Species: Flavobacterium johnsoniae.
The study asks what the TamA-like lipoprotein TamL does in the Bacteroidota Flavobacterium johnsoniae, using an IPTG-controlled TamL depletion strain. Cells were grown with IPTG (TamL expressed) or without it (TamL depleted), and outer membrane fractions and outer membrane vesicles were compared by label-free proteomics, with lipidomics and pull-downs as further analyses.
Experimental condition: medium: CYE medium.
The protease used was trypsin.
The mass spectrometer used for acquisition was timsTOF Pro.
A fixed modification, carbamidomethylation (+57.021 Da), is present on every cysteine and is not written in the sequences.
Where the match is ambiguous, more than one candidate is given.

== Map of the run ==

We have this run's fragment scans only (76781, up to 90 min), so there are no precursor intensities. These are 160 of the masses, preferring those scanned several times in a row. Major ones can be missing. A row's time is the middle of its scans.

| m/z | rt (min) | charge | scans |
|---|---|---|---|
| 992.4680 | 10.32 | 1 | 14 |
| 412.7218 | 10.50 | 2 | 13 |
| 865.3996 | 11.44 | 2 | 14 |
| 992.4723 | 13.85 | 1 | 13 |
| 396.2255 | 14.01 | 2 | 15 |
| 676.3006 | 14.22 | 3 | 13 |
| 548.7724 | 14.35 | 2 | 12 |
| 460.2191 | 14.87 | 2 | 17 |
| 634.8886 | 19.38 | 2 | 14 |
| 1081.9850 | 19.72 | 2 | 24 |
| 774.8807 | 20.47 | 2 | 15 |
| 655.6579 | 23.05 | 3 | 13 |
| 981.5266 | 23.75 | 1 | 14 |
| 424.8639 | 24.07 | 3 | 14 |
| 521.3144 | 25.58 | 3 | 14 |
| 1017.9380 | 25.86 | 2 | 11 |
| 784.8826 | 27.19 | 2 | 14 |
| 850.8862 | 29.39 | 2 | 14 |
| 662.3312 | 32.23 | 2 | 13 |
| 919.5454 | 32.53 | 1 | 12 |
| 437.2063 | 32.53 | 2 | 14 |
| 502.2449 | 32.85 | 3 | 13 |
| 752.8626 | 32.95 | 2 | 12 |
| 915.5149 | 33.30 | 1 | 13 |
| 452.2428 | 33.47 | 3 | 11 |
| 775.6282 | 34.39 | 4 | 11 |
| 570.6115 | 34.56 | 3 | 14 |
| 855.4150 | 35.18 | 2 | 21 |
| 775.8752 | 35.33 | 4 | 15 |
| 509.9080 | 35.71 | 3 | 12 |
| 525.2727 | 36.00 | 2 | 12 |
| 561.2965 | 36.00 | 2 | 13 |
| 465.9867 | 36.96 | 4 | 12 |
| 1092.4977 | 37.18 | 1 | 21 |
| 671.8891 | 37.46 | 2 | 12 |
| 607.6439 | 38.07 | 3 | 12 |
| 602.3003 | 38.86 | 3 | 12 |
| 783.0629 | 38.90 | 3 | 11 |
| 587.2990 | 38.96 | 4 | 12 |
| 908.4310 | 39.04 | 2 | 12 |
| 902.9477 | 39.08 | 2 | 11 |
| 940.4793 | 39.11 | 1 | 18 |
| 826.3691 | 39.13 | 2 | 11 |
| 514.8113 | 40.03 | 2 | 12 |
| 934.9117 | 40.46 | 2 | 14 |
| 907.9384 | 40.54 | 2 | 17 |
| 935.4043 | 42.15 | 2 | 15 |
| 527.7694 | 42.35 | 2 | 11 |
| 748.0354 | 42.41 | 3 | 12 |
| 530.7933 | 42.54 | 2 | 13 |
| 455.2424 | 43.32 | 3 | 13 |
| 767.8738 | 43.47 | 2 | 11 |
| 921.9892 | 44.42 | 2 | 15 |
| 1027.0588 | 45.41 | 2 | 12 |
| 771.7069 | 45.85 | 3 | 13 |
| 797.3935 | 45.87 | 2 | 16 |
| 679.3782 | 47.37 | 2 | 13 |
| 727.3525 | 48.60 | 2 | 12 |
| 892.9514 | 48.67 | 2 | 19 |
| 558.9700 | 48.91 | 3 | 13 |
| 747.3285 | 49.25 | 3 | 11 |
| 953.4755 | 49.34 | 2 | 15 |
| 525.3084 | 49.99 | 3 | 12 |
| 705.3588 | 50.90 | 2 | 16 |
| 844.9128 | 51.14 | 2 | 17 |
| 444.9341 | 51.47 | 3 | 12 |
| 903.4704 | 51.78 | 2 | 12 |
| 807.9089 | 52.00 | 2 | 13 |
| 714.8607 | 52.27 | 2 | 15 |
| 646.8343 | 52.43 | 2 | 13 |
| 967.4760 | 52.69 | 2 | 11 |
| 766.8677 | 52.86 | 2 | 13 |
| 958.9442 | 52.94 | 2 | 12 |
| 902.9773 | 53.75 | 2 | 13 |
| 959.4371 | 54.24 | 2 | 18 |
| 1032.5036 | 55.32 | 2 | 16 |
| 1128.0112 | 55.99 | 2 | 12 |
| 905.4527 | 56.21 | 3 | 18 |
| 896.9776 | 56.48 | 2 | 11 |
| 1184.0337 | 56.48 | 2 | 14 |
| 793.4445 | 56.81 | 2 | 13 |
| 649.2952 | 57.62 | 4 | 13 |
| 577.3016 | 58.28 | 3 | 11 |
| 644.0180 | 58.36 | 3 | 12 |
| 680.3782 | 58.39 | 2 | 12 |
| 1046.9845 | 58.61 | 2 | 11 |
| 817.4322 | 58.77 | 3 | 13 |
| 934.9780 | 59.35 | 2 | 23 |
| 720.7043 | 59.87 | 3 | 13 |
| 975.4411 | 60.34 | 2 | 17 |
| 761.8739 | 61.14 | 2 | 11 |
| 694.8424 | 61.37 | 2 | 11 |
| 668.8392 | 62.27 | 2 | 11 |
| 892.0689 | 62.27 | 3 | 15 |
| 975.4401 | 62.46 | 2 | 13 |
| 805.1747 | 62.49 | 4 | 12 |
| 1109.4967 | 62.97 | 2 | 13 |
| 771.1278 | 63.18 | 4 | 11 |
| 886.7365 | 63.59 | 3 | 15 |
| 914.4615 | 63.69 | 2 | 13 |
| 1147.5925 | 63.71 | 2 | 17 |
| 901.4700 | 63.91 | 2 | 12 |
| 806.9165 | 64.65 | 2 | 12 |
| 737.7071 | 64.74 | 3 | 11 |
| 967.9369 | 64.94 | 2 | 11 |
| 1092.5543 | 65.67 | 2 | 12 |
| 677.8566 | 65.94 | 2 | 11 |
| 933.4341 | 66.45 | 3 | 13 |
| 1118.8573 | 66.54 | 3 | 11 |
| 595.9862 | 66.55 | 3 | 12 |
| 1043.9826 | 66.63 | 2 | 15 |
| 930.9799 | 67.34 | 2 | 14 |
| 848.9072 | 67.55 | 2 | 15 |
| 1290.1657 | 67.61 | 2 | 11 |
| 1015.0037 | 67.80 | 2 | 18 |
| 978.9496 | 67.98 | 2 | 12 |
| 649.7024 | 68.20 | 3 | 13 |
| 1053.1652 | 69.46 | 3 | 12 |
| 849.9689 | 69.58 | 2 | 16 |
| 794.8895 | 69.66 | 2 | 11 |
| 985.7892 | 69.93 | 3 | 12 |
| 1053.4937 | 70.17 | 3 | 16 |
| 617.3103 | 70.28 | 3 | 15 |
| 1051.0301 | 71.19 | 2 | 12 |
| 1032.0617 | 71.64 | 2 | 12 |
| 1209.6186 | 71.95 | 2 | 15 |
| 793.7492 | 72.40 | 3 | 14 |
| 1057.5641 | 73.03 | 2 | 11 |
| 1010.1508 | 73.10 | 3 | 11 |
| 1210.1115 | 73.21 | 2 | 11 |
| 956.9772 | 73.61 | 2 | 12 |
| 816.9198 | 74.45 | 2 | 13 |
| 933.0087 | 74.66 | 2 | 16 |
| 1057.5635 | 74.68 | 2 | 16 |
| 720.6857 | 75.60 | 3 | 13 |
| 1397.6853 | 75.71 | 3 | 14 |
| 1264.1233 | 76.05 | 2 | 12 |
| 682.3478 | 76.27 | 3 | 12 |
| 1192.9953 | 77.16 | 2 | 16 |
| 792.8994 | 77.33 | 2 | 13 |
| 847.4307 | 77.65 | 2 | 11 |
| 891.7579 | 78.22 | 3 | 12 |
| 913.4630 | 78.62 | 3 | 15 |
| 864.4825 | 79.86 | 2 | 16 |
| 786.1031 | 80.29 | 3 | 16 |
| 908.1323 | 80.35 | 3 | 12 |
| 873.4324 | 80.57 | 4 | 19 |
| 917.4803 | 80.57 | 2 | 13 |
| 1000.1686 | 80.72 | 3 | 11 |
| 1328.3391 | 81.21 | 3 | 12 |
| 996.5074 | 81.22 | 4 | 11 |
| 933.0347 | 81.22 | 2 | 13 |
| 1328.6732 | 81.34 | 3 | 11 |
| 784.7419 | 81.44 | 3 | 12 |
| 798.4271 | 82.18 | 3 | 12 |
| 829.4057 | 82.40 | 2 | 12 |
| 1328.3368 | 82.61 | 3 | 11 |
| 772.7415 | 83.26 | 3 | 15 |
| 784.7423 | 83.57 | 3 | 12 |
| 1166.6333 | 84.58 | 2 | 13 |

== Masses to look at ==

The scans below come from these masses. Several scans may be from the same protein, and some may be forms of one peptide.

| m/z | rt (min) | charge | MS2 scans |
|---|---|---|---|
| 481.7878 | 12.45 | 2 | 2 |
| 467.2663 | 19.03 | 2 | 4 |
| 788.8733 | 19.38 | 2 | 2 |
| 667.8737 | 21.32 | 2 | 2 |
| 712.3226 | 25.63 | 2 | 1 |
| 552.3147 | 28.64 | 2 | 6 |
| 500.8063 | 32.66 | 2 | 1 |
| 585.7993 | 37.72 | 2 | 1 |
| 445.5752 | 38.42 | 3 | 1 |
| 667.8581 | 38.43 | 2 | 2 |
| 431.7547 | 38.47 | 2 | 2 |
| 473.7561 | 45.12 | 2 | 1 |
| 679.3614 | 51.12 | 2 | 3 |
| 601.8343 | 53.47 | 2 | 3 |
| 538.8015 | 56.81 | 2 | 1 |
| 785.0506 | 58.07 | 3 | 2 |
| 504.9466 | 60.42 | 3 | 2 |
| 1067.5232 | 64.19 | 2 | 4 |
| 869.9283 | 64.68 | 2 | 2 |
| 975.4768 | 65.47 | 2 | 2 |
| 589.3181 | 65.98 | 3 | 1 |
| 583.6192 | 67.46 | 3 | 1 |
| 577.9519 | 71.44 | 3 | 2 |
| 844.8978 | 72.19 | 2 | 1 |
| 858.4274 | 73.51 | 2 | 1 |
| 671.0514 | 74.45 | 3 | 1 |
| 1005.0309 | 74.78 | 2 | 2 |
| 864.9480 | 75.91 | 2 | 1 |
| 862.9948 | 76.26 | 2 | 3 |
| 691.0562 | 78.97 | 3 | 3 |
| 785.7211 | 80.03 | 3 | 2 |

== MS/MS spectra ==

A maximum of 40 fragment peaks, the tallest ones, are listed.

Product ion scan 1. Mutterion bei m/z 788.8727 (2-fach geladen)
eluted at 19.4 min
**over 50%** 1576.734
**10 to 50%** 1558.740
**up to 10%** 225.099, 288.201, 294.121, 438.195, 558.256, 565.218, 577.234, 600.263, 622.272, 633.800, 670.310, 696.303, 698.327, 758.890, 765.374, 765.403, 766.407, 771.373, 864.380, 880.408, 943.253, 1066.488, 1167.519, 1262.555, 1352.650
Explained peaks:
| m/z | ion |
|---|---|
| 288.201 | y2 +IR |
| 765.403 | y6 |
| 880.408 | y7 +N(deam) |
| 1352.650 | y12 |
| 225.099 | b2 +HS |
| 294.121 | b3-H2O |
| 1576.734 | precursor |
Peptide: HSSVTNAN(deam)GQYEIR [0.75]
Protein: TonB-dependent siderophore receptor (Fjoh_3320, A5FEN2), if the peptide is right

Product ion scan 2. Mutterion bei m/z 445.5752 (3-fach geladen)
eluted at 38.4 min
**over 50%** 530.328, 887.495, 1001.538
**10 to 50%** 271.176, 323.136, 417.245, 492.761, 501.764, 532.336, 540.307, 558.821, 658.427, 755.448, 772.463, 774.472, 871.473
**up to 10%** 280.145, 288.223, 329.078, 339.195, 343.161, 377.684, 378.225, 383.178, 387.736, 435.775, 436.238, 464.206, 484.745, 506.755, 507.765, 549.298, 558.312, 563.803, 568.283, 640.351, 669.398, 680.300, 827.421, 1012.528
Explained peaks:
| m/z | ion |
|---|---|
| 417.245 | y3 +ELR |
| 530.328 | y4 +I |
| 658.427 | y5 +K |
| 772.463 | y6 +N |
| 887.495 | y7 +D |
| 1001.538 | y8 +N |
| 271.176 | y2-NH3 |
| 755.448 | y6-NH3 |
| 378.225 | y6-NH3²⁺ |
| 492.761 | y8-NH3²⁺ |
| 549.298 | y9-NH3²⁺ |
| 343.161 | int(IND) |
Peptide: GYINDNKIELR [0.99]
Protein: Lipoprotein (SAMN05444388_105153, A0A1M5NWZ3)

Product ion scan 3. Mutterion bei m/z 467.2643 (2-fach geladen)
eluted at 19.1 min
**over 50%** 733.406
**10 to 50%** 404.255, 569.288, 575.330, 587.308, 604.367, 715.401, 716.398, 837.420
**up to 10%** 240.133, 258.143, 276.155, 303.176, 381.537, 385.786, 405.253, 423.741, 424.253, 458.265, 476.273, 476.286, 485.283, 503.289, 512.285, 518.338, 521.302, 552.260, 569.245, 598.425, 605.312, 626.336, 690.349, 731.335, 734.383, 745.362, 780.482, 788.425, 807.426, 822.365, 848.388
Explained peaks: no ion series assigned
Peptide: not identified

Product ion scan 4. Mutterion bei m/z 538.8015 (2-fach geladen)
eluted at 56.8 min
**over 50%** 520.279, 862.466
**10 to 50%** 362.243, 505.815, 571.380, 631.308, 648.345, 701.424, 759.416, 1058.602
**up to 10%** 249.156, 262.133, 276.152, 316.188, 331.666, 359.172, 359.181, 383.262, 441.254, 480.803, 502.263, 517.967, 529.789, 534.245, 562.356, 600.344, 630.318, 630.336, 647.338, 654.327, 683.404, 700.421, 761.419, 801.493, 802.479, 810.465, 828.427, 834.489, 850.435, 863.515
Explained peaks:
| m/z | ion |
|---|---|
| 276.152 | y2 +EK |
| 520.279 | y4 +PF |
| 648.345 | y5 +Q |
| 761.419 | y6 +L |
| 862.466 | y7 +T |
| 316.188 | b3 +TIT |
| 502.263 | y4-H2O |
| 630.318 | y5-H2O |
| 631.308 | y5-NH3 |
| 529.789 | precursor-H2O²⁺ |
Peptide: TITLQPFEK [0.99]
Protein: Ribosome-recycling factor (frr, A5FMF6)

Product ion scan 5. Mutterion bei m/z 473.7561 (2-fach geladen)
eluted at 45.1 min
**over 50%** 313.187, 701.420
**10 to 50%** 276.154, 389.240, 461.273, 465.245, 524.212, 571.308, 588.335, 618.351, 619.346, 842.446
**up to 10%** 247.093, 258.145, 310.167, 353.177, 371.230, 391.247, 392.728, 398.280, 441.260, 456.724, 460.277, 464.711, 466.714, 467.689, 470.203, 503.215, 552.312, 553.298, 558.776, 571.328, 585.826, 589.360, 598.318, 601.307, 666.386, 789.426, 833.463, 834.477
Explained peaks:
| m/z | ion |
|---|---|
| 276.154 | y2 +EK |
| 389.240 | y3 +I |
| 460.277 | y4 +A |
| 588.335 | y5 +Q |
| 701.420 | y6 +L |
| 258.145 | y2-H2O |
| 371.230 | y3-H2O |
| 571.308 | y5-NH3 |
| 470.203 | b4-NH3 |
| 465.245 | precursor-NH3²⁺ |
| 313.187 | int(LQA) |
Peptide: NMLQAIEK [0.99]
Protein: Ribosome-recycling factor (frr, A5FMF6)

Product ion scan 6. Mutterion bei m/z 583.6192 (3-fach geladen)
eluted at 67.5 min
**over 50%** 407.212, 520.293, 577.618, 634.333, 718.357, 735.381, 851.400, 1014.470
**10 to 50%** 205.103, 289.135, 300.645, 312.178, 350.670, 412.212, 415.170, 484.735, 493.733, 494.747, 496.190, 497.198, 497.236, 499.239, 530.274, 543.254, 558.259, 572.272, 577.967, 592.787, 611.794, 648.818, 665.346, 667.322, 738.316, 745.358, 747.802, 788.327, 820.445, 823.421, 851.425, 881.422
Explained peaks:
| m/z | ion |
|---|---|
| 407.212 | y3 +TMR |
| 520.293 | y4 +I |
| 634.333 | y5 +N |
| 735.381 | y6 +T |
| 738.316 | b6 |
| 851.400 | b7 +L |
| 1014.470 | b8 +Y |
| 558.259 | b9²⁺ +T |
| 289.135 | y2-NH3 |
| 718.357 | y6-NH3 |
| 881.422 | y7-NH3 |
| 745.358 | y12-NH3²⁺ |
| 577.618 | precursor-H2O³⁺ |
| 496.190 | int(HWGD) |
Peptide: LEHWGDLYTNITMR [0.90]
Protein: TonB-dependent siderophore receptor (Fjoh_3320, A5FEN2)

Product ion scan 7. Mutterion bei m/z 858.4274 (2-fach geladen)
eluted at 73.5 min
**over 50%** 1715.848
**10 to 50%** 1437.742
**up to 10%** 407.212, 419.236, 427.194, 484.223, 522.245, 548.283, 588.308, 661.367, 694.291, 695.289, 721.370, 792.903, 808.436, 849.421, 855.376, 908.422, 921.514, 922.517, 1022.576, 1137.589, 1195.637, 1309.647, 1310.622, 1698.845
Explained peaks:
| m/z | ion |
|---|---|
| 419.236 | y3 +PFR |
| 548.283 | y4 +E |
| 661.367 | y5 +I |
| 808.436 | y6 +F |
| 921.514 | y7 +I |
| 1022.576 | y8 +T |
| 1137.589 | y9 +D |
| 1309.647 | y11 +DG |
| 1437.742 | y12 +K |
| 792.903 | y13²⁺ +F |
| 407.212 | b3 +MFK |
| 522.245 | b4 +D |
| 694.291 | b6 +GD |
| 908.422 | b8 +TI |
| 849.421 | precursor-H2O²⁺ |
| 1715.848 | precursor |
Peptide: MFKDGDTIFIEPFR [0.99]
Protein: Succinate dehydrogenase / fumarate reductase iron-sulfur subunit (SAMN05444388_109144, A0A1M6NXJ4)

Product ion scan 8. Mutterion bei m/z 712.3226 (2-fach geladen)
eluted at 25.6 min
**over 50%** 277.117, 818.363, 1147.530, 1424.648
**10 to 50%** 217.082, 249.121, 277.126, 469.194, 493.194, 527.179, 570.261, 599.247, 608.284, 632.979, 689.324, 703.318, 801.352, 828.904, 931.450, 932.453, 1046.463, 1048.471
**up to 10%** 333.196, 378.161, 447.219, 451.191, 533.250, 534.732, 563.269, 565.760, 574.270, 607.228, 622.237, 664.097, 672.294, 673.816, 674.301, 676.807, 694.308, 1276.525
Explained peaks:
| m/z | ion |
|---|---|
| 447.219 | y4 |
| 689.324 | y6 +QN |
| 818.363 | y7 +E |
| 931.450 | y8 +L |
| 1046.463 | y9 +D |
| 1147.530 | y10 +T |
| 574.270 | y10²⁺ |
| 277.117 | b2 +FE |
| 378.161 | b3 +T |
| 493.194 | b4 +D |
| 672.294 | y6-NH3 |
| 801.352 | y7-NH3 |
| 565.760 | y10-NH3²⁺ |
| 249.121 | a2 |
| 703.318 | precursor-H2O²⁺ |
| 217.082 | int(TD) |
| 932.453 | y8 iso1 |
Peptide: FETDLEQNDANK [0.99]
Protein: Lipoprotein (SAMN05444388_105153, A0A1M5NWZ3)

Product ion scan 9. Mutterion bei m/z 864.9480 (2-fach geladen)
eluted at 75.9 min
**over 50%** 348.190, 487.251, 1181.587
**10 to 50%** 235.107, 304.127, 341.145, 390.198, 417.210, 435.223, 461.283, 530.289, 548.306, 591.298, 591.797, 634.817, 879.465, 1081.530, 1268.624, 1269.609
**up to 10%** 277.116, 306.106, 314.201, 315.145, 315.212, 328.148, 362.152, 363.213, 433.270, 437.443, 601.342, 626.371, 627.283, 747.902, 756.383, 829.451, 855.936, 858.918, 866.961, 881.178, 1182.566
Explained peaks:
| m/z | ion |
|---|---|
| 390.198 | y3 +NEK |
| 487.251 | y4 +P |
| 1181.587 | y10 |
| 591.298 | y10²⁺ |
| 1268.624 | y11 +S |
| 634.817 | y11²⁺ |
| 747.902 | y13²⁺ +LI |
| 235.107 | b2 +SF |
| 348.190 | b3 +L |
| 461.283 | b4 +I |
| 548.306 | b5 +S |
| 879.465 | b8 +PSF |
| 417.210 | y7-NH3²⁺ |
| 530.289 | b5-H2O |
| 855.936 | precursor-H2O²⁺ |
| 341.145 | int(PNE) |
| 591.797 | y10²⁺ iso1 |
Peptide: SFLISPSFSYIPNEK [0.99]
Protein: TonB-dependent siderophore receptor (Fjoh_3331, A5FEM7)

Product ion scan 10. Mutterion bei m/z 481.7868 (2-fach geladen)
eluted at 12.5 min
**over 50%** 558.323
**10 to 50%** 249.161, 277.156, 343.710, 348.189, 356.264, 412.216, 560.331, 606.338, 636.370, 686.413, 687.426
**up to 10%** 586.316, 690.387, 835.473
Explained peaks:
| m/z | ion |
|---|---|
| 348.189 | y3 +NSK |
| 558.323 | y5 +PI |
| 686.413 | y6 +K |
| 343.710 | y6²⁺ |
| 277.156 | b2 +YL |
| 249.161 | a2 |
| 412.216 | int(PINS) |
Peptide: YLKPINSK [0.90]
Protein: Hypothetical lipoprotein (Fjoh_0407, A5FMX5)

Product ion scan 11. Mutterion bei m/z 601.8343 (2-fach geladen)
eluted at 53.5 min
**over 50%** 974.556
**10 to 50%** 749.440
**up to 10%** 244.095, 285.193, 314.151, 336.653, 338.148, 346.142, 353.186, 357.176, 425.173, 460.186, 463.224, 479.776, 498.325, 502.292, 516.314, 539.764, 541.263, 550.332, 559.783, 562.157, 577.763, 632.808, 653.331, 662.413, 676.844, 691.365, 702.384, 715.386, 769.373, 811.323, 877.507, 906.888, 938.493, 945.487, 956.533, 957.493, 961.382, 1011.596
Explained peaks:
| m/z | ion |
|---|---|
| 662.413 | y6 |
| 749.440 | y7 +S |
| 877.507 | y8 +Q |
| 974.556 | y9 +P |
| 541.263 | b5 |
| 956.533 | y9-H2O |
| 938.493 | b9-NH3 |
Peptide: DIPQSISTITK [0.90]
Protein: TonB-dependent siderophore receptor (Fjoh_3331, A5FEM7)

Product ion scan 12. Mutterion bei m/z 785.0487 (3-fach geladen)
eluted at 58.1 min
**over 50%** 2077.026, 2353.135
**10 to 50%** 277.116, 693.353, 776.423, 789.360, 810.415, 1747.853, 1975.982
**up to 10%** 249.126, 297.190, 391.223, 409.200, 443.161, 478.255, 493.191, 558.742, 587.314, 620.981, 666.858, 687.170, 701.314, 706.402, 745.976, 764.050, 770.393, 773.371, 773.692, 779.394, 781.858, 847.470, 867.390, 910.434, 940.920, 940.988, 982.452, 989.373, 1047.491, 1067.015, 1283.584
Relative to scan 8, the neutral mass is about 929.49 Da heavier. The peaks in common include scan 8's b2 and b4. Shifted by that mass: that scan's y7 to 1747.853 (y16 here), y9 to 1975.982 (y18 here), y10 to 2077.026 (y19 here).
Explained peaks:
| m/z | ion |
|---|---|
| 776.423 | y7 |
| 847.470 | y8 +A |
| 1747.853 | y16 |
| 1975.982 | y18 +DL |
| 2077.026 | y19 +T |
| 277.116 | b2 +FE |
| 493.191 | b4 +TD |
| 789.360 | b14²⁺ |
| 587.314 | y11-NH3²⁺ |
| 249.126 | a2 |
| 2353.135 | precursor |
Peptide: FETDLEQNDANKTAANISFPK [0.90]
Protein: Lipoprotein (SAMN05444388_105153, A0A1M5NWZ3)

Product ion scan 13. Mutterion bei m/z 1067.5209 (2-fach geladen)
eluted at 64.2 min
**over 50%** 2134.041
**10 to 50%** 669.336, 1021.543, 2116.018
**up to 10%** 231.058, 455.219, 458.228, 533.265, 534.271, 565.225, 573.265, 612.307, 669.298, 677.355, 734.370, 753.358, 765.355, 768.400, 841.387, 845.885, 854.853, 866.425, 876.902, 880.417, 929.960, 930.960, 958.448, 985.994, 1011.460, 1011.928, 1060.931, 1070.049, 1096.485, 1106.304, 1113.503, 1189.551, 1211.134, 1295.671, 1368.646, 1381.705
Explained peaks:
| m/z | ion |
|---|---|
| 458.228 | y4 |
| 612.307 | y6 +PG |
| 669.336 | y7 +G |
| 768.400 | y8 +V |
| 1021.543 | y11 +PGV |
| 1381.705 | y14 +SSW |
| 985.994 | y19²⁺ |
| 533.265 | b4 |
| 753.358 | b6 +GY |
| 1113.503 | b9 +SSW |
| 573.265 | b5-NH3 |
| 1096.485 | b9-NH3 |
| 2134.041 | precursor |
Peptide: YIQQGYSSWPGVVGPGPADR [0.90]
Protein: TonB-dependent siderophore receptor (Fjoh_3320, A5FEN2)

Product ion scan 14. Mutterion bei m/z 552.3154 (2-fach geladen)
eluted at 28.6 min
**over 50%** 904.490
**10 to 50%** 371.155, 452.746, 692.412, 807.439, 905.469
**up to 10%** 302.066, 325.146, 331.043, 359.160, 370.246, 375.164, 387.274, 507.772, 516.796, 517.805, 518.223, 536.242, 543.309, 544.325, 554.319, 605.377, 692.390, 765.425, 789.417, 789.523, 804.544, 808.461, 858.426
Explained peaks:
| m/z | ion |
|---|---|
| 387.274 | y3 +IVR |
| 605.377 | y5 +AF |
| 692.412 | y6 +S |
| 807.439 | y7 +D |
| 904.490 | y8 +P |
| 452.746 | y8²⁺ |
| 516.796 | y9²⁺ +K |
| 370.246 | y3-NH3 |
| 789.417 | y7-H2O |
| 543.309 | precursor-H2O²⁺ |
| 371.155 | int(PDSA) |
| 518.223 | int(PDSAF) |
Peptide: AKPDSAFIVR [0.99]
Protein: Chromosome partitioning protein, ParB family (SAMN05444388_103186, A0A1M7DPR8)

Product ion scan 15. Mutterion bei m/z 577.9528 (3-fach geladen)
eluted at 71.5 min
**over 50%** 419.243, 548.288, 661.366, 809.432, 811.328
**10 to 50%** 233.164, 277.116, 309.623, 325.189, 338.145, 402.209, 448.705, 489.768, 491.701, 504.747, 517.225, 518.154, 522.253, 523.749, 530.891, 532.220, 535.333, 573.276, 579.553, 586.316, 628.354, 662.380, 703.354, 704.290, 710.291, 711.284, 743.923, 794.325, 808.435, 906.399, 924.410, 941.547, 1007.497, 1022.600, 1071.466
Against scan 7, this peptide measures about 16.00 Da heavier. The peaks in common include scan 7's y3, y4, y5 and y6. Moved by the same mass: scan 7's b6 to 710.291, b8 to 924.410.
Explained peaks:
| m/z | ion |
|---|---|
| 419.243 | y3 +PFR |
| 548.288 | y4 +E |
| 661.366 | y5 +I |
| 808.435 | y6 +F |
| 710.291 | b6 |
| 811.328 | b7 +T |
| 924.410 | b8 +I |
| 1071.466 | b9 +F |
| 402.209 | y3-NH3 |
| 906.399 | b8-H2O |
Peptide: M(ox)FKDGDTIFIEPFR [0.90]
Protein: Succinate dehydrogenase / fumarate reductase iron-sulfur subunit (SAMN05444388_109144, A0A1M6NXJ4)

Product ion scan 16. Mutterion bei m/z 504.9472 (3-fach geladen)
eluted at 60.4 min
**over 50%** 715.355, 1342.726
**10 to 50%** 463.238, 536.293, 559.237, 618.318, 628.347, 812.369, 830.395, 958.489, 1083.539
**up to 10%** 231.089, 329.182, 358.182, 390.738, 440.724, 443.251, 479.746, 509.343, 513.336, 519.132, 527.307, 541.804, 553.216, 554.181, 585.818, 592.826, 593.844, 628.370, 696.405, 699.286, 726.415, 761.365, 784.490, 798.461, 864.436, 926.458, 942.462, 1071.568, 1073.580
Explained peaks:
| m/z | ion |
|---|---|
| 618.318 | y5 |
| 715.355 | y6 +P |
| 358.182 | y6²⁺ |
| 830.395 | y7 +D |
| 958.489 | y8 +K |
| 479.746 | y8²⁺ |
| 1071.568 | y9 +L |
| 536.293 | y9²⁺ |
| 592.826 | y10²⁺ +L |
| 628.347 | y11²⁺ +A |
| 1342.726 | y12 +S |
| 329.182 | b4 |
| 798.461 | b8 |
| 812.369 | y7-H2O |
| 390.738 | b8-H2O²⁺ |
Peptide: GLSALLKDPENDIK [0.99]
Protein: Chromosome partitioning protein, ParB family (SAMN05444388_103186, A0A1M7DPR8)

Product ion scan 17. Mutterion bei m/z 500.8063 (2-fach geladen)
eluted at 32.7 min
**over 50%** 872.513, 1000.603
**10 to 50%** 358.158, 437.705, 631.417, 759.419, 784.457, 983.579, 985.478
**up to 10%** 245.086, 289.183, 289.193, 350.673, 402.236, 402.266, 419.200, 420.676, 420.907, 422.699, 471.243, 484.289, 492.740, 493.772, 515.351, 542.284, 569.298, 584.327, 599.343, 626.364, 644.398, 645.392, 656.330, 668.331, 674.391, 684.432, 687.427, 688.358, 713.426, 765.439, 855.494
Explained peaks:
| m/z | ion |
|---|---|
| 289.183 | y3 +AAK |
| 402.266 | y4 +L |
| 515.351 | y5 +L |
| 644.398 | y6 +E |
| 759.419 | y7 +D |
| 872.513 | y8 +I |
| 599.343 | b5 |
| 855.494 | y8-NH3 |
| 765.439 | b7-H2O |
| 1000.603 | precursor |
| 358.158 | int(IDE) |
| 471.243 | int(IDEL) |
Peptide: KIDELLAAK [0.99]
Protein: Ribosome-recycling factor (frr, A5FMF6)

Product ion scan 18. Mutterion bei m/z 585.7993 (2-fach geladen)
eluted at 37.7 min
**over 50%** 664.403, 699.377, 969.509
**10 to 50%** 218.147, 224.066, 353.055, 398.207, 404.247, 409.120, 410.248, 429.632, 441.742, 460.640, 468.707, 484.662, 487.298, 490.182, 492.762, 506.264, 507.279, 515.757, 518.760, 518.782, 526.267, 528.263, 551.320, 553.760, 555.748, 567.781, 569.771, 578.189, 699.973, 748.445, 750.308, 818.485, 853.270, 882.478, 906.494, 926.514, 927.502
Explained peaks:
| m/z | ion |
|---|---|
| 404.247 | y4 |
| 551.320 | y5 +F |
| 664.403 | y6 +L |
| 882.478 | y8 +AM(ox) |
| 441.742 | y8²⁺ |
| 969.509 | y9 +S |
| 750.308 | b7-NH3 |
Peptide: NSSAM(ox)LFVSAK [0.99]
Protein: Succinate dehydrogenase / fumarate reductase iron-sulfur subunit (SAMN05444388_109144, A0A1M6NXJ4)

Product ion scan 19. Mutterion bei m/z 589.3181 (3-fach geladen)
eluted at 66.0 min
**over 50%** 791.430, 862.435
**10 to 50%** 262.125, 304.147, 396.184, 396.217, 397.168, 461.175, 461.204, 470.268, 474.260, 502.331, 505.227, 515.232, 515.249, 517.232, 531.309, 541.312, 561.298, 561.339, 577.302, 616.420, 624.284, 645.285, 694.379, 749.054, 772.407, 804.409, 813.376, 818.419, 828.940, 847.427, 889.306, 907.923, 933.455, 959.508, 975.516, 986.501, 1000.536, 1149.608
Explained peaks:
| m/z | ion |
|---|---|
| 531.309 | y5 |
| 694.379 | y6 +Y |
| 791.430 | y7 +P |
| 396.217 | y7²⁺ |
| 862.435 | b8 |
| 975.516 | b9 +I |
| 461.204 | int(PYAE) |
Peptide: AKGFTVEEIPYAEIAK [0.90]
Protein: arginine deiminase (Fjoh_0366, A5FN10)

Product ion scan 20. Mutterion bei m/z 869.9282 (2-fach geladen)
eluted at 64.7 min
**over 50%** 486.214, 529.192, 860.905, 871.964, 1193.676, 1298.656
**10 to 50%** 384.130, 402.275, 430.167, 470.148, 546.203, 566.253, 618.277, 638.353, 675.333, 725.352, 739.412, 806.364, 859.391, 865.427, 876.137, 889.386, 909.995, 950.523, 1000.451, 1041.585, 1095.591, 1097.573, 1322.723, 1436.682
Explained peaks:
| m/z | ion |
|---|---|
| 638.353 | y5 |
| 739.412 | y6 +T |
| 1193.676 | y10 |
| 546.203 | b5 |
| 1000.451 | b9 |
Peptide: SAEEEVQNLTNTYIK [0.60]
Protein: Ribosome-recycling factor (frr, A5FMF6), if the peptide is right

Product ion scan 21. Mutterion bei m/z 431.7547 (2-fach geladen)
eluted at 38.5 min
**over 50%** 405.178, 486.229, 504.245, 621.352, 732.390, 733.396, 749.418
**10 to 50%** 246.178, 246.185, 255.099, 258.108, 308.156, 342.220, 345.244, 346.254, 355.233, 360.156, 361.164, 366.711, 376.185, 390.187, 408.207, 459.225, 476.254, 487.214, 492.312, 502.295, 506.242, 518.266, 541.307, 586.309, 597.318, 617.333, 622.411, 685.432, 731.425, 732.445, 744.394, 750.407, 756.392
Explained peaks:
| m/z | ion |
|---|---|
| 246.178 | y2 +VK |
| 345.244 | y3 +V |
| 492.312 | y4 +F |
| 621.352 | y5 +E |
| 749.418 | y6 +Q |
| 518.266 | b4 |
| 617.333 | b5 +V |
| 732.390 | y6-NH3 |
| 376.185 | int(EFV) |
Peptide: LQEFVVK [0.99]
Protein: Lipoprotein (SAMN05444388_105153, A0A1M5NWZ3)

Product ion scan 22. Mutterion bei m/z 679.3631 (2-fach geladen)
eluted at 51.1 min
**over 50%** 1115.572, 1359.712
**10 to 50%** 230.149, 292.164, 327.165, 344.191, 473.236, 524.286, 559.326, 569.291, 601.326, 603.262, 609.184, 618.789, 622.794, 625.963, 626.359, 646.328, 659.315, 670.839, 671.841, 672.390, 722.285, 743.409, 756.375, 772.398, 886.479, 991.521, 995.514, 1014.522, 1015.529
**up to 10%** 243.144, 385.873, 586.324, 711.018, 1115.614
Explained peaks:
| m/z | ion |
|---|---|
| 659.315 | y5 |
| 772.398 | y6 +L |
| 1014.522 | y8 +EI |
| 1115.572 | y9 +T |
| 243.144 | b2 +NK |
| 344.191 | b3 +T |
| 473.236 | b4 +E |
| 586.324 | b5 +I |
| 327.165 | b3-NH3 |
| 569.291 | b5-NH3 |
| 670.839 | precursor-NH3²⁺ |
Peptide: NKTEILSSFYR [0.99]
Protein: Uncharacterized protein (Fjoh_3728, A5FDH7)

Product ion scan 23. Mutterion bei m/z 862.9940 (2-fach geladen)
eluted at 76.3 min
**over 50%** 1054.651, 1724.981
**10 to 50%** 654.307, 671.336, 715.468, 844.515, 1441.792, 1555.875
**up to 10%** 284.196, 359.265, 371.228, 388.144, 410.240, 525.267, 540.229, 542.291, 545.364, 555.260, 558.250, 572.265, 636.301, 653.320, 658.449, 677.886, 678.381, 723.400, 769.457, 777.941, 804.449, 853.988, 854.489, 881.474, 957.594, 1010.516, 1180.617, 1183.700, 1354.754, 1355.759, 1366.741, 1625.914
Explained peaks:
| m/z | ion |
|---|---|
| 359.265 | y3 +VLK |
| 545.364 | y5 +SV |
| 658.449 | y6 +I |
| 715.468 | y7 +G |
| 844.515 | y8 +E |
| 957.594 | y9 +L |
| 1054.651 | y10 +P |
| 1183.700 | y11 +E |
| 1354.754 | y13 +GN |
| 677.886 | y13²⁺ |
| 1441.792 | y14 +S |
| 777.941 | y15²⁺ +L |
| 1625.914 | y16 +A |
| 284.196 | b3 +VAL |
| 371.228 | b4 +S |
| 542.291 | b6 +GN |
| 671.336 | b7 +E |
| 881.474 | b9 +PL |
| 1010.516 | b10 +E |
| 1180.617 | b12 +GI |
| 804.449 | y16-H2O²⁺ |
| 410.240 | b5-H2O |
| 525.267 | b6-NH3 |
| 653.320 | b7-H2O |
| 654.307 | b7-NH3 |
| 853.988 | precursor-H2O²⁺ |
| 854.489 | precursor-NH3²⁺ |
| 1724.981 | precursor |
| 388.144 | int(SGNE) |
Peptide: VALSGNEPLEGISVVLK [0.99]
Protein: TonB-dependent siderophore receptor (Fjoh_3320, A5FEN2)

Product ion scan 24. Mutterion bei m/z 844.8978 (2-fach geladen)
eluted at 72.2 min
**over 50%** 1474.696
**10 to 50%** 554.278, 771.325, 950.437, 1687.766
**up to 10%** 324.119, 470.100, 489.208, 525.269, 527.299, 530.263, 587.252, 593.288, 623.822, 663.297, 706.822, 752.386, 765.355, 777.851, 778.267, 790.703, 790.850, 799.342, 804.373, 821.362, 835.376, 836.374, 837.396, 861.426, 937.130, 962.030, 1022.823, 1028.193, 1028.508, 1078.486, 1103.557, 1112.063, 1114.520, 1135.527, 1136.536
Explained peaks:
| m/z | ion |
|---|---|
| 950.437 | y7 |
| 1078.486 | y8 +Q |
| 1135.527 | y9 +G |
| 1474.696 | y12 +PEI |
| 554.278 | b5 |
| 593.288 | b6-H2O |
| 836.374 | precursor-NH3²⁺ |
| 525.269 | int(PEIGQ) |
| 1136.536 | y9 iso1 |
Peptide: DVPEIGQFESPEWR [0.90]
Protein: Hypothetical lipoprotein (Fjoh_0407, A5FMX5)

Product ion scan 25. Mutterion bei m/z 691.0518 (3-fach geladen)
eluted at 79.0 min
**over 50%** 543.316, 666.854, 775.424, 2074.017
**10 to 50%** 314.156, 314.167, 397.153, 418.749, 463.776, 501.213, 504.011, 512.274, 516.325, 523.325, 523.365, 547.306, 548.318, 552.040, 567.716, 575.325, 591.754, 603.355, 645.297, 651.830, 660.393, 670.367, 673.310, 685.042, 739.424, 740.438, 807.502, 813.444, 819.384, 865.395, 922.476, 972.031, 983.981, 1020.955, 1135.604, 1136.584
Explained peaks: no ion series assigned
Peptide: unassigned

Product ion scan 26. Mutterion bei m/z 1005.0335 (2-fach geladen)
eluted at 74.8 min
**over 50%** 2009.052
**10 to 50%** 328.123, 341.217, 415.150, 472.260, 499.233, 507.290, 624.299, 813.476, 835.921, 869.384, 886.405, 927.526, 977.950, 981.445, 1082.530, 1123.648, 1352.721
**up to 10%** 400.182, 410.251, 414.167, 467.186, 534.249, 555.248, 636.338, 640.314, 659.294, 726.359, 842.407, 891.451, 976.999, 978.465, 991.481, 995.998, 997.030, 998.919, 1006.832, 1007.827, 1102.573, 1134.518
Explained peaks:
| m/z | ion |
|---|---|
| 813.476 | y7 |
| 927.526 | y8 +N |
| 1123.648 | y10 +PV |
| 1352.721 | y12 +ND |
| 891.451 | y16²⁺ |
| 341.217 | b3 +NIL |
| 472.260 | b4 +M |
| 886.405 | b8 |
| 1082.530 | b10 +PV |
| 640.314 | b6-NH3 |
| 869.384 | b8-NH3 |
| 2009.052 | precursor |
| 636.338 | int(PVNPDL) |
Peptide: NILMNANDPVNPDLLVTR [0.90]
Protein: TonB-dependent siderophore receptor (Fjoh_3331, A5FEM7)

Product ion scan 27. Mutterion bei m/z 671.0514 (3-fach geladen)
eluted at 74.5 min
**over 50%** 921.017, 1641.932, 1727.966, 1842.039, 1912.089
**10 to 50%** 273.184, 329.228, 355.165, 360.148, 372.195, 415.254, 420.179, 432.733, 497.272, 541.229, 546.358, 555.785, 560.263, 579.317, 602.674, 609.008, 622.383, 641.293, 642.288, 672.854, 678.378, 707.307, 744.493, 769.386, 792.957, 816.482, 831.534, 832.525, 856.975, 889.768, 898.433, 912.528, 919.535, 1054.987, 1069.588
Relative to scan 23, this peptide measures about 286.16 Da heavier. Moved by the same mass, divided by the ion's charge: that scan's y5 to 831.534 (y8 here), y14 to 1727.966 (y17 here), y15²⁺ to 921.017 (y18²⁺ here), y16 to 1912.089 (y19 here).
Explained peaks:
| m/z | ion |
|---|---|
| 546.358 | y5 |
| 744.493 | y7 +VV |
| 831.534 | y8 +S |
| 622.383 | y12²⁺ |
| 1727.966 | y17 |
| 921.017 | y18²⁺ +L |
| 1912.089 | y19 +A |
Peptide: VALSGNEPLEGISVVLKGTK [0.90]
Protein: TonB-dependent siderophore receptor (Fjoh_3320, A5FEN2)

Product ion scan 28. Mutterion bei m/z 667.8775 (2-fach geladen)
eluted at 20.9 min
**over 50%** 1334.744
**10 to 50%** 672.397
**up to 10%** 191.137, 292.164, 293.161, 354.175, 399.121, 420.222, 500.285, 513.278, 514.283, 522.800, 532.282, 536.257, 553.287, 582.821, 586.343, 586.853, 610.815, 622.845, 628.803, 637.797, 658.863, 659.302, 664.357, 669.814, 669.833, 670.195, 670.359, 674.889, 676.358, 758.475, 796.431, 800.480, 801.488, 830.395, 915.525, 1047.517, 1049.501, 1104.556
Explained peaks:
| m/z | ion |
|---|---|
| 672.397 | y6 |
| 800.480 | y7 +K |
| 915.525 | y8 +D |
| 586.343 | y10²⁺ +KQ |
| 292.164 | b2 +YK |
| 420.222 | b3 +Q |
| 513.278 | y9-H2O²⁺ |
| 830.395 | b7-NH3 |
| 658.863 | precursor-H2O²⁺ |
Peptide: YKQDKPSLSLR [0.90]
Protein: TonB-dependent siderophore receptor (Fjoh_3320, A5FEN2)

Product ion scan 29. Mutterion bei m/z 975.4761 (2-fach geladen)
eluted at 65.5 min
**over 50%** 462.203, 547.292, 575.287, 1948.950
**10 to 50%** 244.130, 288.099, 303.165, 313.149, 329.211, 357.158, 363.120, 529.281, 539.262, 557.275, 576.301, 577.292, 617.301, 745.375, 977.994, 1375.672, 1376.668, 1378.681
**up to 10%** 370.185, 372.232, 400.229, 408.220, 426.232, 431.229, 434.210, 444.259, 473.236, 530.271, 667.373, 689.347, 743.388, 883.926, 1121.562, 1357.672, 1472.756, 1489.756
Explained peaks:
| m/z | ion |
|---|---|
| 1375.672 | y11 |
| 462.203 | b5 |
| 575.287 | b6 +I |
| 743.388 | b8 +PA |
| 1357.672 | y11-H2O |
| 288.099 | b3-H2O |
| 557.275 | b6-H2O |
| 434.210 | a5 |
| 547.292 | a6 |
| 244.130 | int(SGV) |
| 1376.668 | y11 iso1 |
Peptide: MSSGVIPASYYNQYTIR [0.60]
Protein: TonB-dependent siderophore receptor (Fjoh_3331, A5FEM7), if the peptide is right

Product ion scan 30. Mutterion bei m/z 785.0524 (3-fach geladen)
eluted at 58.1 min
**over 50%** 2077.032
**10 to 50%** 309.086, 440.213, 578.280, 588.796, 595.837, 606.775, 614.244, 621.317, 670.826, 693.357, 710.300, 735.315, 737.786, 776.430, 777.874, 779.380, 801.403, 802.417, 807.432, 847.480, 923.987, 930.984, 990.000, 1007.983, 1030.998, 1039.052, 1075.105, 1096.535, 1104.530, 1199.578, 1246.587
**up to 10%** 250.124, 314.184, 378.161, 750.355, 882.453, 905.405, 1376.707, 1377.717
Same precursor as scan 12 and at about the same time. The peaks in common include that scan's y7, y8 and y19.
Explained peaks:
| m/z | ion |
|---|---|
| 776.430 | y7 |
| 847.480 | y8 +A |
| 595.837 | y11²⁺ +NKT |
| 1376.707 | y13 +DA |
| 930.984 | y17²⁺ |
| 2077.032 | y19 +TD |
| 378.161 | b3 +FET |
| 735.315 | b6 +DLE |
| 801.403 | y15-NH3²⁺ |
| 779.380 | precursor-NH3³⁺ |
| 314.184 | int(ANK) |
| 1377.717 | y13 iso1 |
Peptide: FETDLEQNDANKTAANISFPK [0.90]
Protein: Lipoprotein (SAMN05444388_105153, A0A1M5NWZ3)

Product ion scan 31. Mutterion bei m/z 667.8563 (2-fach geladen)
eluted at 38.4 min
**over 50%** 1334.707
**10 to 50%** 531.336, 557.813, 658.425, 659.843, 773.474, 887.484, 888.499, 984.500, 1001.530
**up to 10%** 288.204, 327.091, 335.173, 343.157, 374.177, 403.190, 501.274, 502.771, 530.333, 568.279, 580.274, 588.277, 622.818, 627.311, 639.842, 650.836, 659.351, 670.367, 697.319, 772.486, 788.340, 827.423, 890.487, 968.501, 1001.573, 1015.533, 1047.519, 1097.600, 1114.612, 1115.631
The same neutral mass as scan 2, in a different charge state and at about the same time. Recurring here: scan 2's y4, y5, y7 and y8.
Explained peaks:
| m/z | ion |
|---|---|
| 288.204 | y2 +LR |
| 530.333 | y4 +IE |
| 658.425 | y5 +K |
| 887.484 | y7 +DN |
| 1001.530 | y8 +N |
| 501.274 | y8²⁺ |
| 1114.612 | y9 +I |
| 557.813 | y9²⁺ |
| 403.190 | b7²⁺ |
| 1047.519 | b9 +IE |
| 984.500 | y8-NH3 |
| 1097.600 | y9-NH3 |
| 659.351 | precursor-NH3²⁺ |
| 1334.707 | precursor |
Peptide: GYINDNKIELR [0.99]
Protein: Lipoprotein (SAMN05444388_105153, A0A1M5NWZ3)

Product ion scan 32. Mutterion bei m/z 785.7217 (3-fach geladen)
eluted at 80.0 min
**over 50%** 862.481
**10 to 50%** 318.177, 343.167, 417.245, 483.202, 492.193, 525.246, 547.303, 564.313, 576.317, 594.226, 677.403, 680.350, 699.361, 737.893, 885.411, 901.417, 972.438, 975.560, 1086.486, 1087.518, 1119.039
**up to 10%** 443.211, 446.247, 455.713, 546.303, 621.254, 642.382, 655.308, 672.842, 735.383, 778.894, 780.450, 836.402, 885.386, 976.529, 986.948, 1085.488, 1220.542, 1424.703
Explained peaks:
| m/z | ion |
|---|---|
| 318.177 | y3 +NGK |
| 417.245 | y4 +V |
| 564.313 | y5 +F |
| 677.403 | y6 +I |
| 862.481 | y8 +GQ |
| 975.560 | y9 +L |
| 885.411 | b8 |
| 972.438 | b9 +S |
| 1086.486 | b10 +N |
Peptide: NVGIWDAESNMYLGQIFVNGK [0.90]
Protein: TonB-dependent siderophore receptor (Fjoh_3320, A5FEN2)

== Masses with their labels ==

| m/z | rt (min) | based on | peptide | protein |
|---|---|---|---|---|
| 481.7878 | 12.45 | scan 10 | YLKPINSK | Hypothetical lipoprotein (A5FMX5) |
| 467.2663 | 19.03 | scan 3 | not assigned | - |
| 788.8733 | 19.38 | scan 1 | HSSVTNAN(deam)GQYEIR (uncertain) | TonB-dependent siderophore receptor (A5FEN2), if the peptide is right |
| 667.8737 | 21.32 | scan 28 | YKQDKPSLSLR | TonB-dependent siderophore receptor (A5FEN2) |
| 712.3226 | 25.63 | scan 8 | FETDLEQNDANK | Lipoprotein (A0A1M5NWZ3) |
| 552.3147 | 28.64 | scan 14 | AKPDSAFIVR | Chromosome partitioning protein, ParB family (A0A1M7DPR8) |
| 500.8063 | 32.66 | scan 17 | KIDELLAAK | frr |
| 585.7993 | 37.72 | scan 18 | NSSAM(ox)LFVSAK | Succinate dehydrogenase / fumarate reductase iron-sulfur subunit (A0A1M6NXJ4) |
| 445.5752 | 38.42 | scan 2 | GYINDNKIELR | Lipoprotein (A0A1M5NWZ3) |
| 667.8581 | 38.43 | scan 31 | GYINDNKIELR | Lipoprotein (A0A1M5NWZ3) |
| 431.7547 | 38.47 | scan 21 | LQEFVVK | Lipoprotein (A0A1M5NWZ3) |
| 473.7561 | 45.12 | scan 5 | NMLQAIEK | frr |
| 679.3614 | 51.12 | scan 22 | NKTEILSSFYR | Uncharacterized protein (A5FDH7) |
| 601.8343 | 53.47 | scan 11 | DIPQSISTITK | TonB-dependent siderophore receptor (A5FEM7) |
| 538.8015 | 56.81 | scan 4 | TITLQPFEK | frr |
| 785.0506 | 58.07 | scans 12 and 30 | FETDLEQNDANKTAANISFPK | Lipoprotein (A0A1M5NWZ3) |
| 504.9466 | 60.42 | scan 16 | GLSALLKDPENDIK | Chromosome partitioning protein, ParB family (A0A1M7DPR8) |
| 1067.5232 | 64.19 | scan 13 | YIQQGYSSWPGVVGPGPADR | TonB-dependent siderophore receptor (A5FEN2) |
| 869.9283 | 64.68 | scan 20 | SAEEEVQNLTNTYIK (uncertain) | frr, if the peptide is right |
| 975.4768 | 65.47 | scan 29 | MSSGVIPASYYNQYTIR (uncertain) | TonB-dependent siderophore receptor (A5FEM7), if the peptide is right |
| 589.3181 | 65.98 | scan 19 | AKGFTVEEIPYAEIAK | arginine deiminase (A5FN10) |
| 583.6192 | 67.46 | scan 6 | LEHWGDLYTNITMR | TonB-dependent siderophore receptor (A5FEN2) |
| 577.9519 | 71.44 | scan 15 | M(ox)FKDGDTIFIEPFR | Succinate dehydrogenase / fumarate reductase iron-sulfur subunit (A0A1M6NXJ4) |
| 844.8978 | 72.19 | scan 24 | DVPEIGQFESPEWR | Hypothetical lipoprotein (A5FMX5) |
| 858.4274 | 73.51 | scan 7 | MFKDGDTIFIEPFR | Succinate dehydrogenase / fumarate reductase iron-sulfur subunit (A0A1M6NXJ4) |
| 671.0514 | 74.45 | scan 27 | VALSGNEPLEGISVVLKGTK | TonB-dependent siderophore receptor (A5FEN2) |
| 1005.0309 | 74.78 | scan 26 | NILMNANDPVNPDLLVTR | TonB-dependent siderophore receptor (A5FEM7) |
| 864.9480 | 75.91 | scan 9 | SFLISPSFSYIPNEK | TonB-dependent siderophore receptor (A5FEM7) |
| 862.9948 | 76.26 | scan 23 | VALSGNEPLEGISVVLK | TonB-dependent siderophore receptor (A5FEN2) |
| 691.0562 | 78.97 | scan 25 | not assigned | - |
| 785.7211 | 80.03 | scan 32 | NVGIWDAESNMYLGQIFVNGK | TonB-dependent siderophore receptor (A5FEN2) |

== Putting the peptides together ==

- Scans 2, 8, 12, 21, 30 and 31: 4 peptides of Lipoprotein (SAMN05444388_105153, A0A1M5NWZ3). These scans cover residues 28-34 and 54-85 of its 135 residues.
- Scans 4, 5 and 17: 3 peptides of Ribosome-recycling factor (frr, A5FMF6). These scans cover residues 67-83 and 172-180 of its 187 residues. Scan 20 may belong here too.
- Scans 6, 13, 23, 27, 28 and 32: 6 peptides of TonB-dependent siderophore receptor (Fjoh_3320, A5FEN2). These scans cover residues 33-52, 120-130, 172-185, 390-409 and 427-447 of its 807 residues. Scan 1 may belong here too.
- Scans 7, 15 and 18: 2 peptides of Succinate dehydrogenase / fumarate reductase iron-sulfur subunit (SAMN05444388_109144, A0A1M6NXJ4). These scans cover residues 90-103 and 172-182 of its 248 residues.
- Scans 9, 11 and 26: 3 peptides of TonB-dependent siderophore receptor (Fjoh_3331, A5FEM7). These scans cover residues 74-84, 232-246 and 597-614 of its 766 residues. Scan 29 may belong here too.
- Scans 10 and 24: 2 peptides of Hypothetical lipoprotein (Fjoh_0407, A5FMX5). These scans cover residues 104-117 and 163-170 of its 266 residues.
- Scans 14 and 16: 2 peptides of Chromosome partitioning protein, ParB family (SAMN05444388_103186, A0A1M7DPR8). These scans cover residues 13-26 and 247-256 of its 302 residues.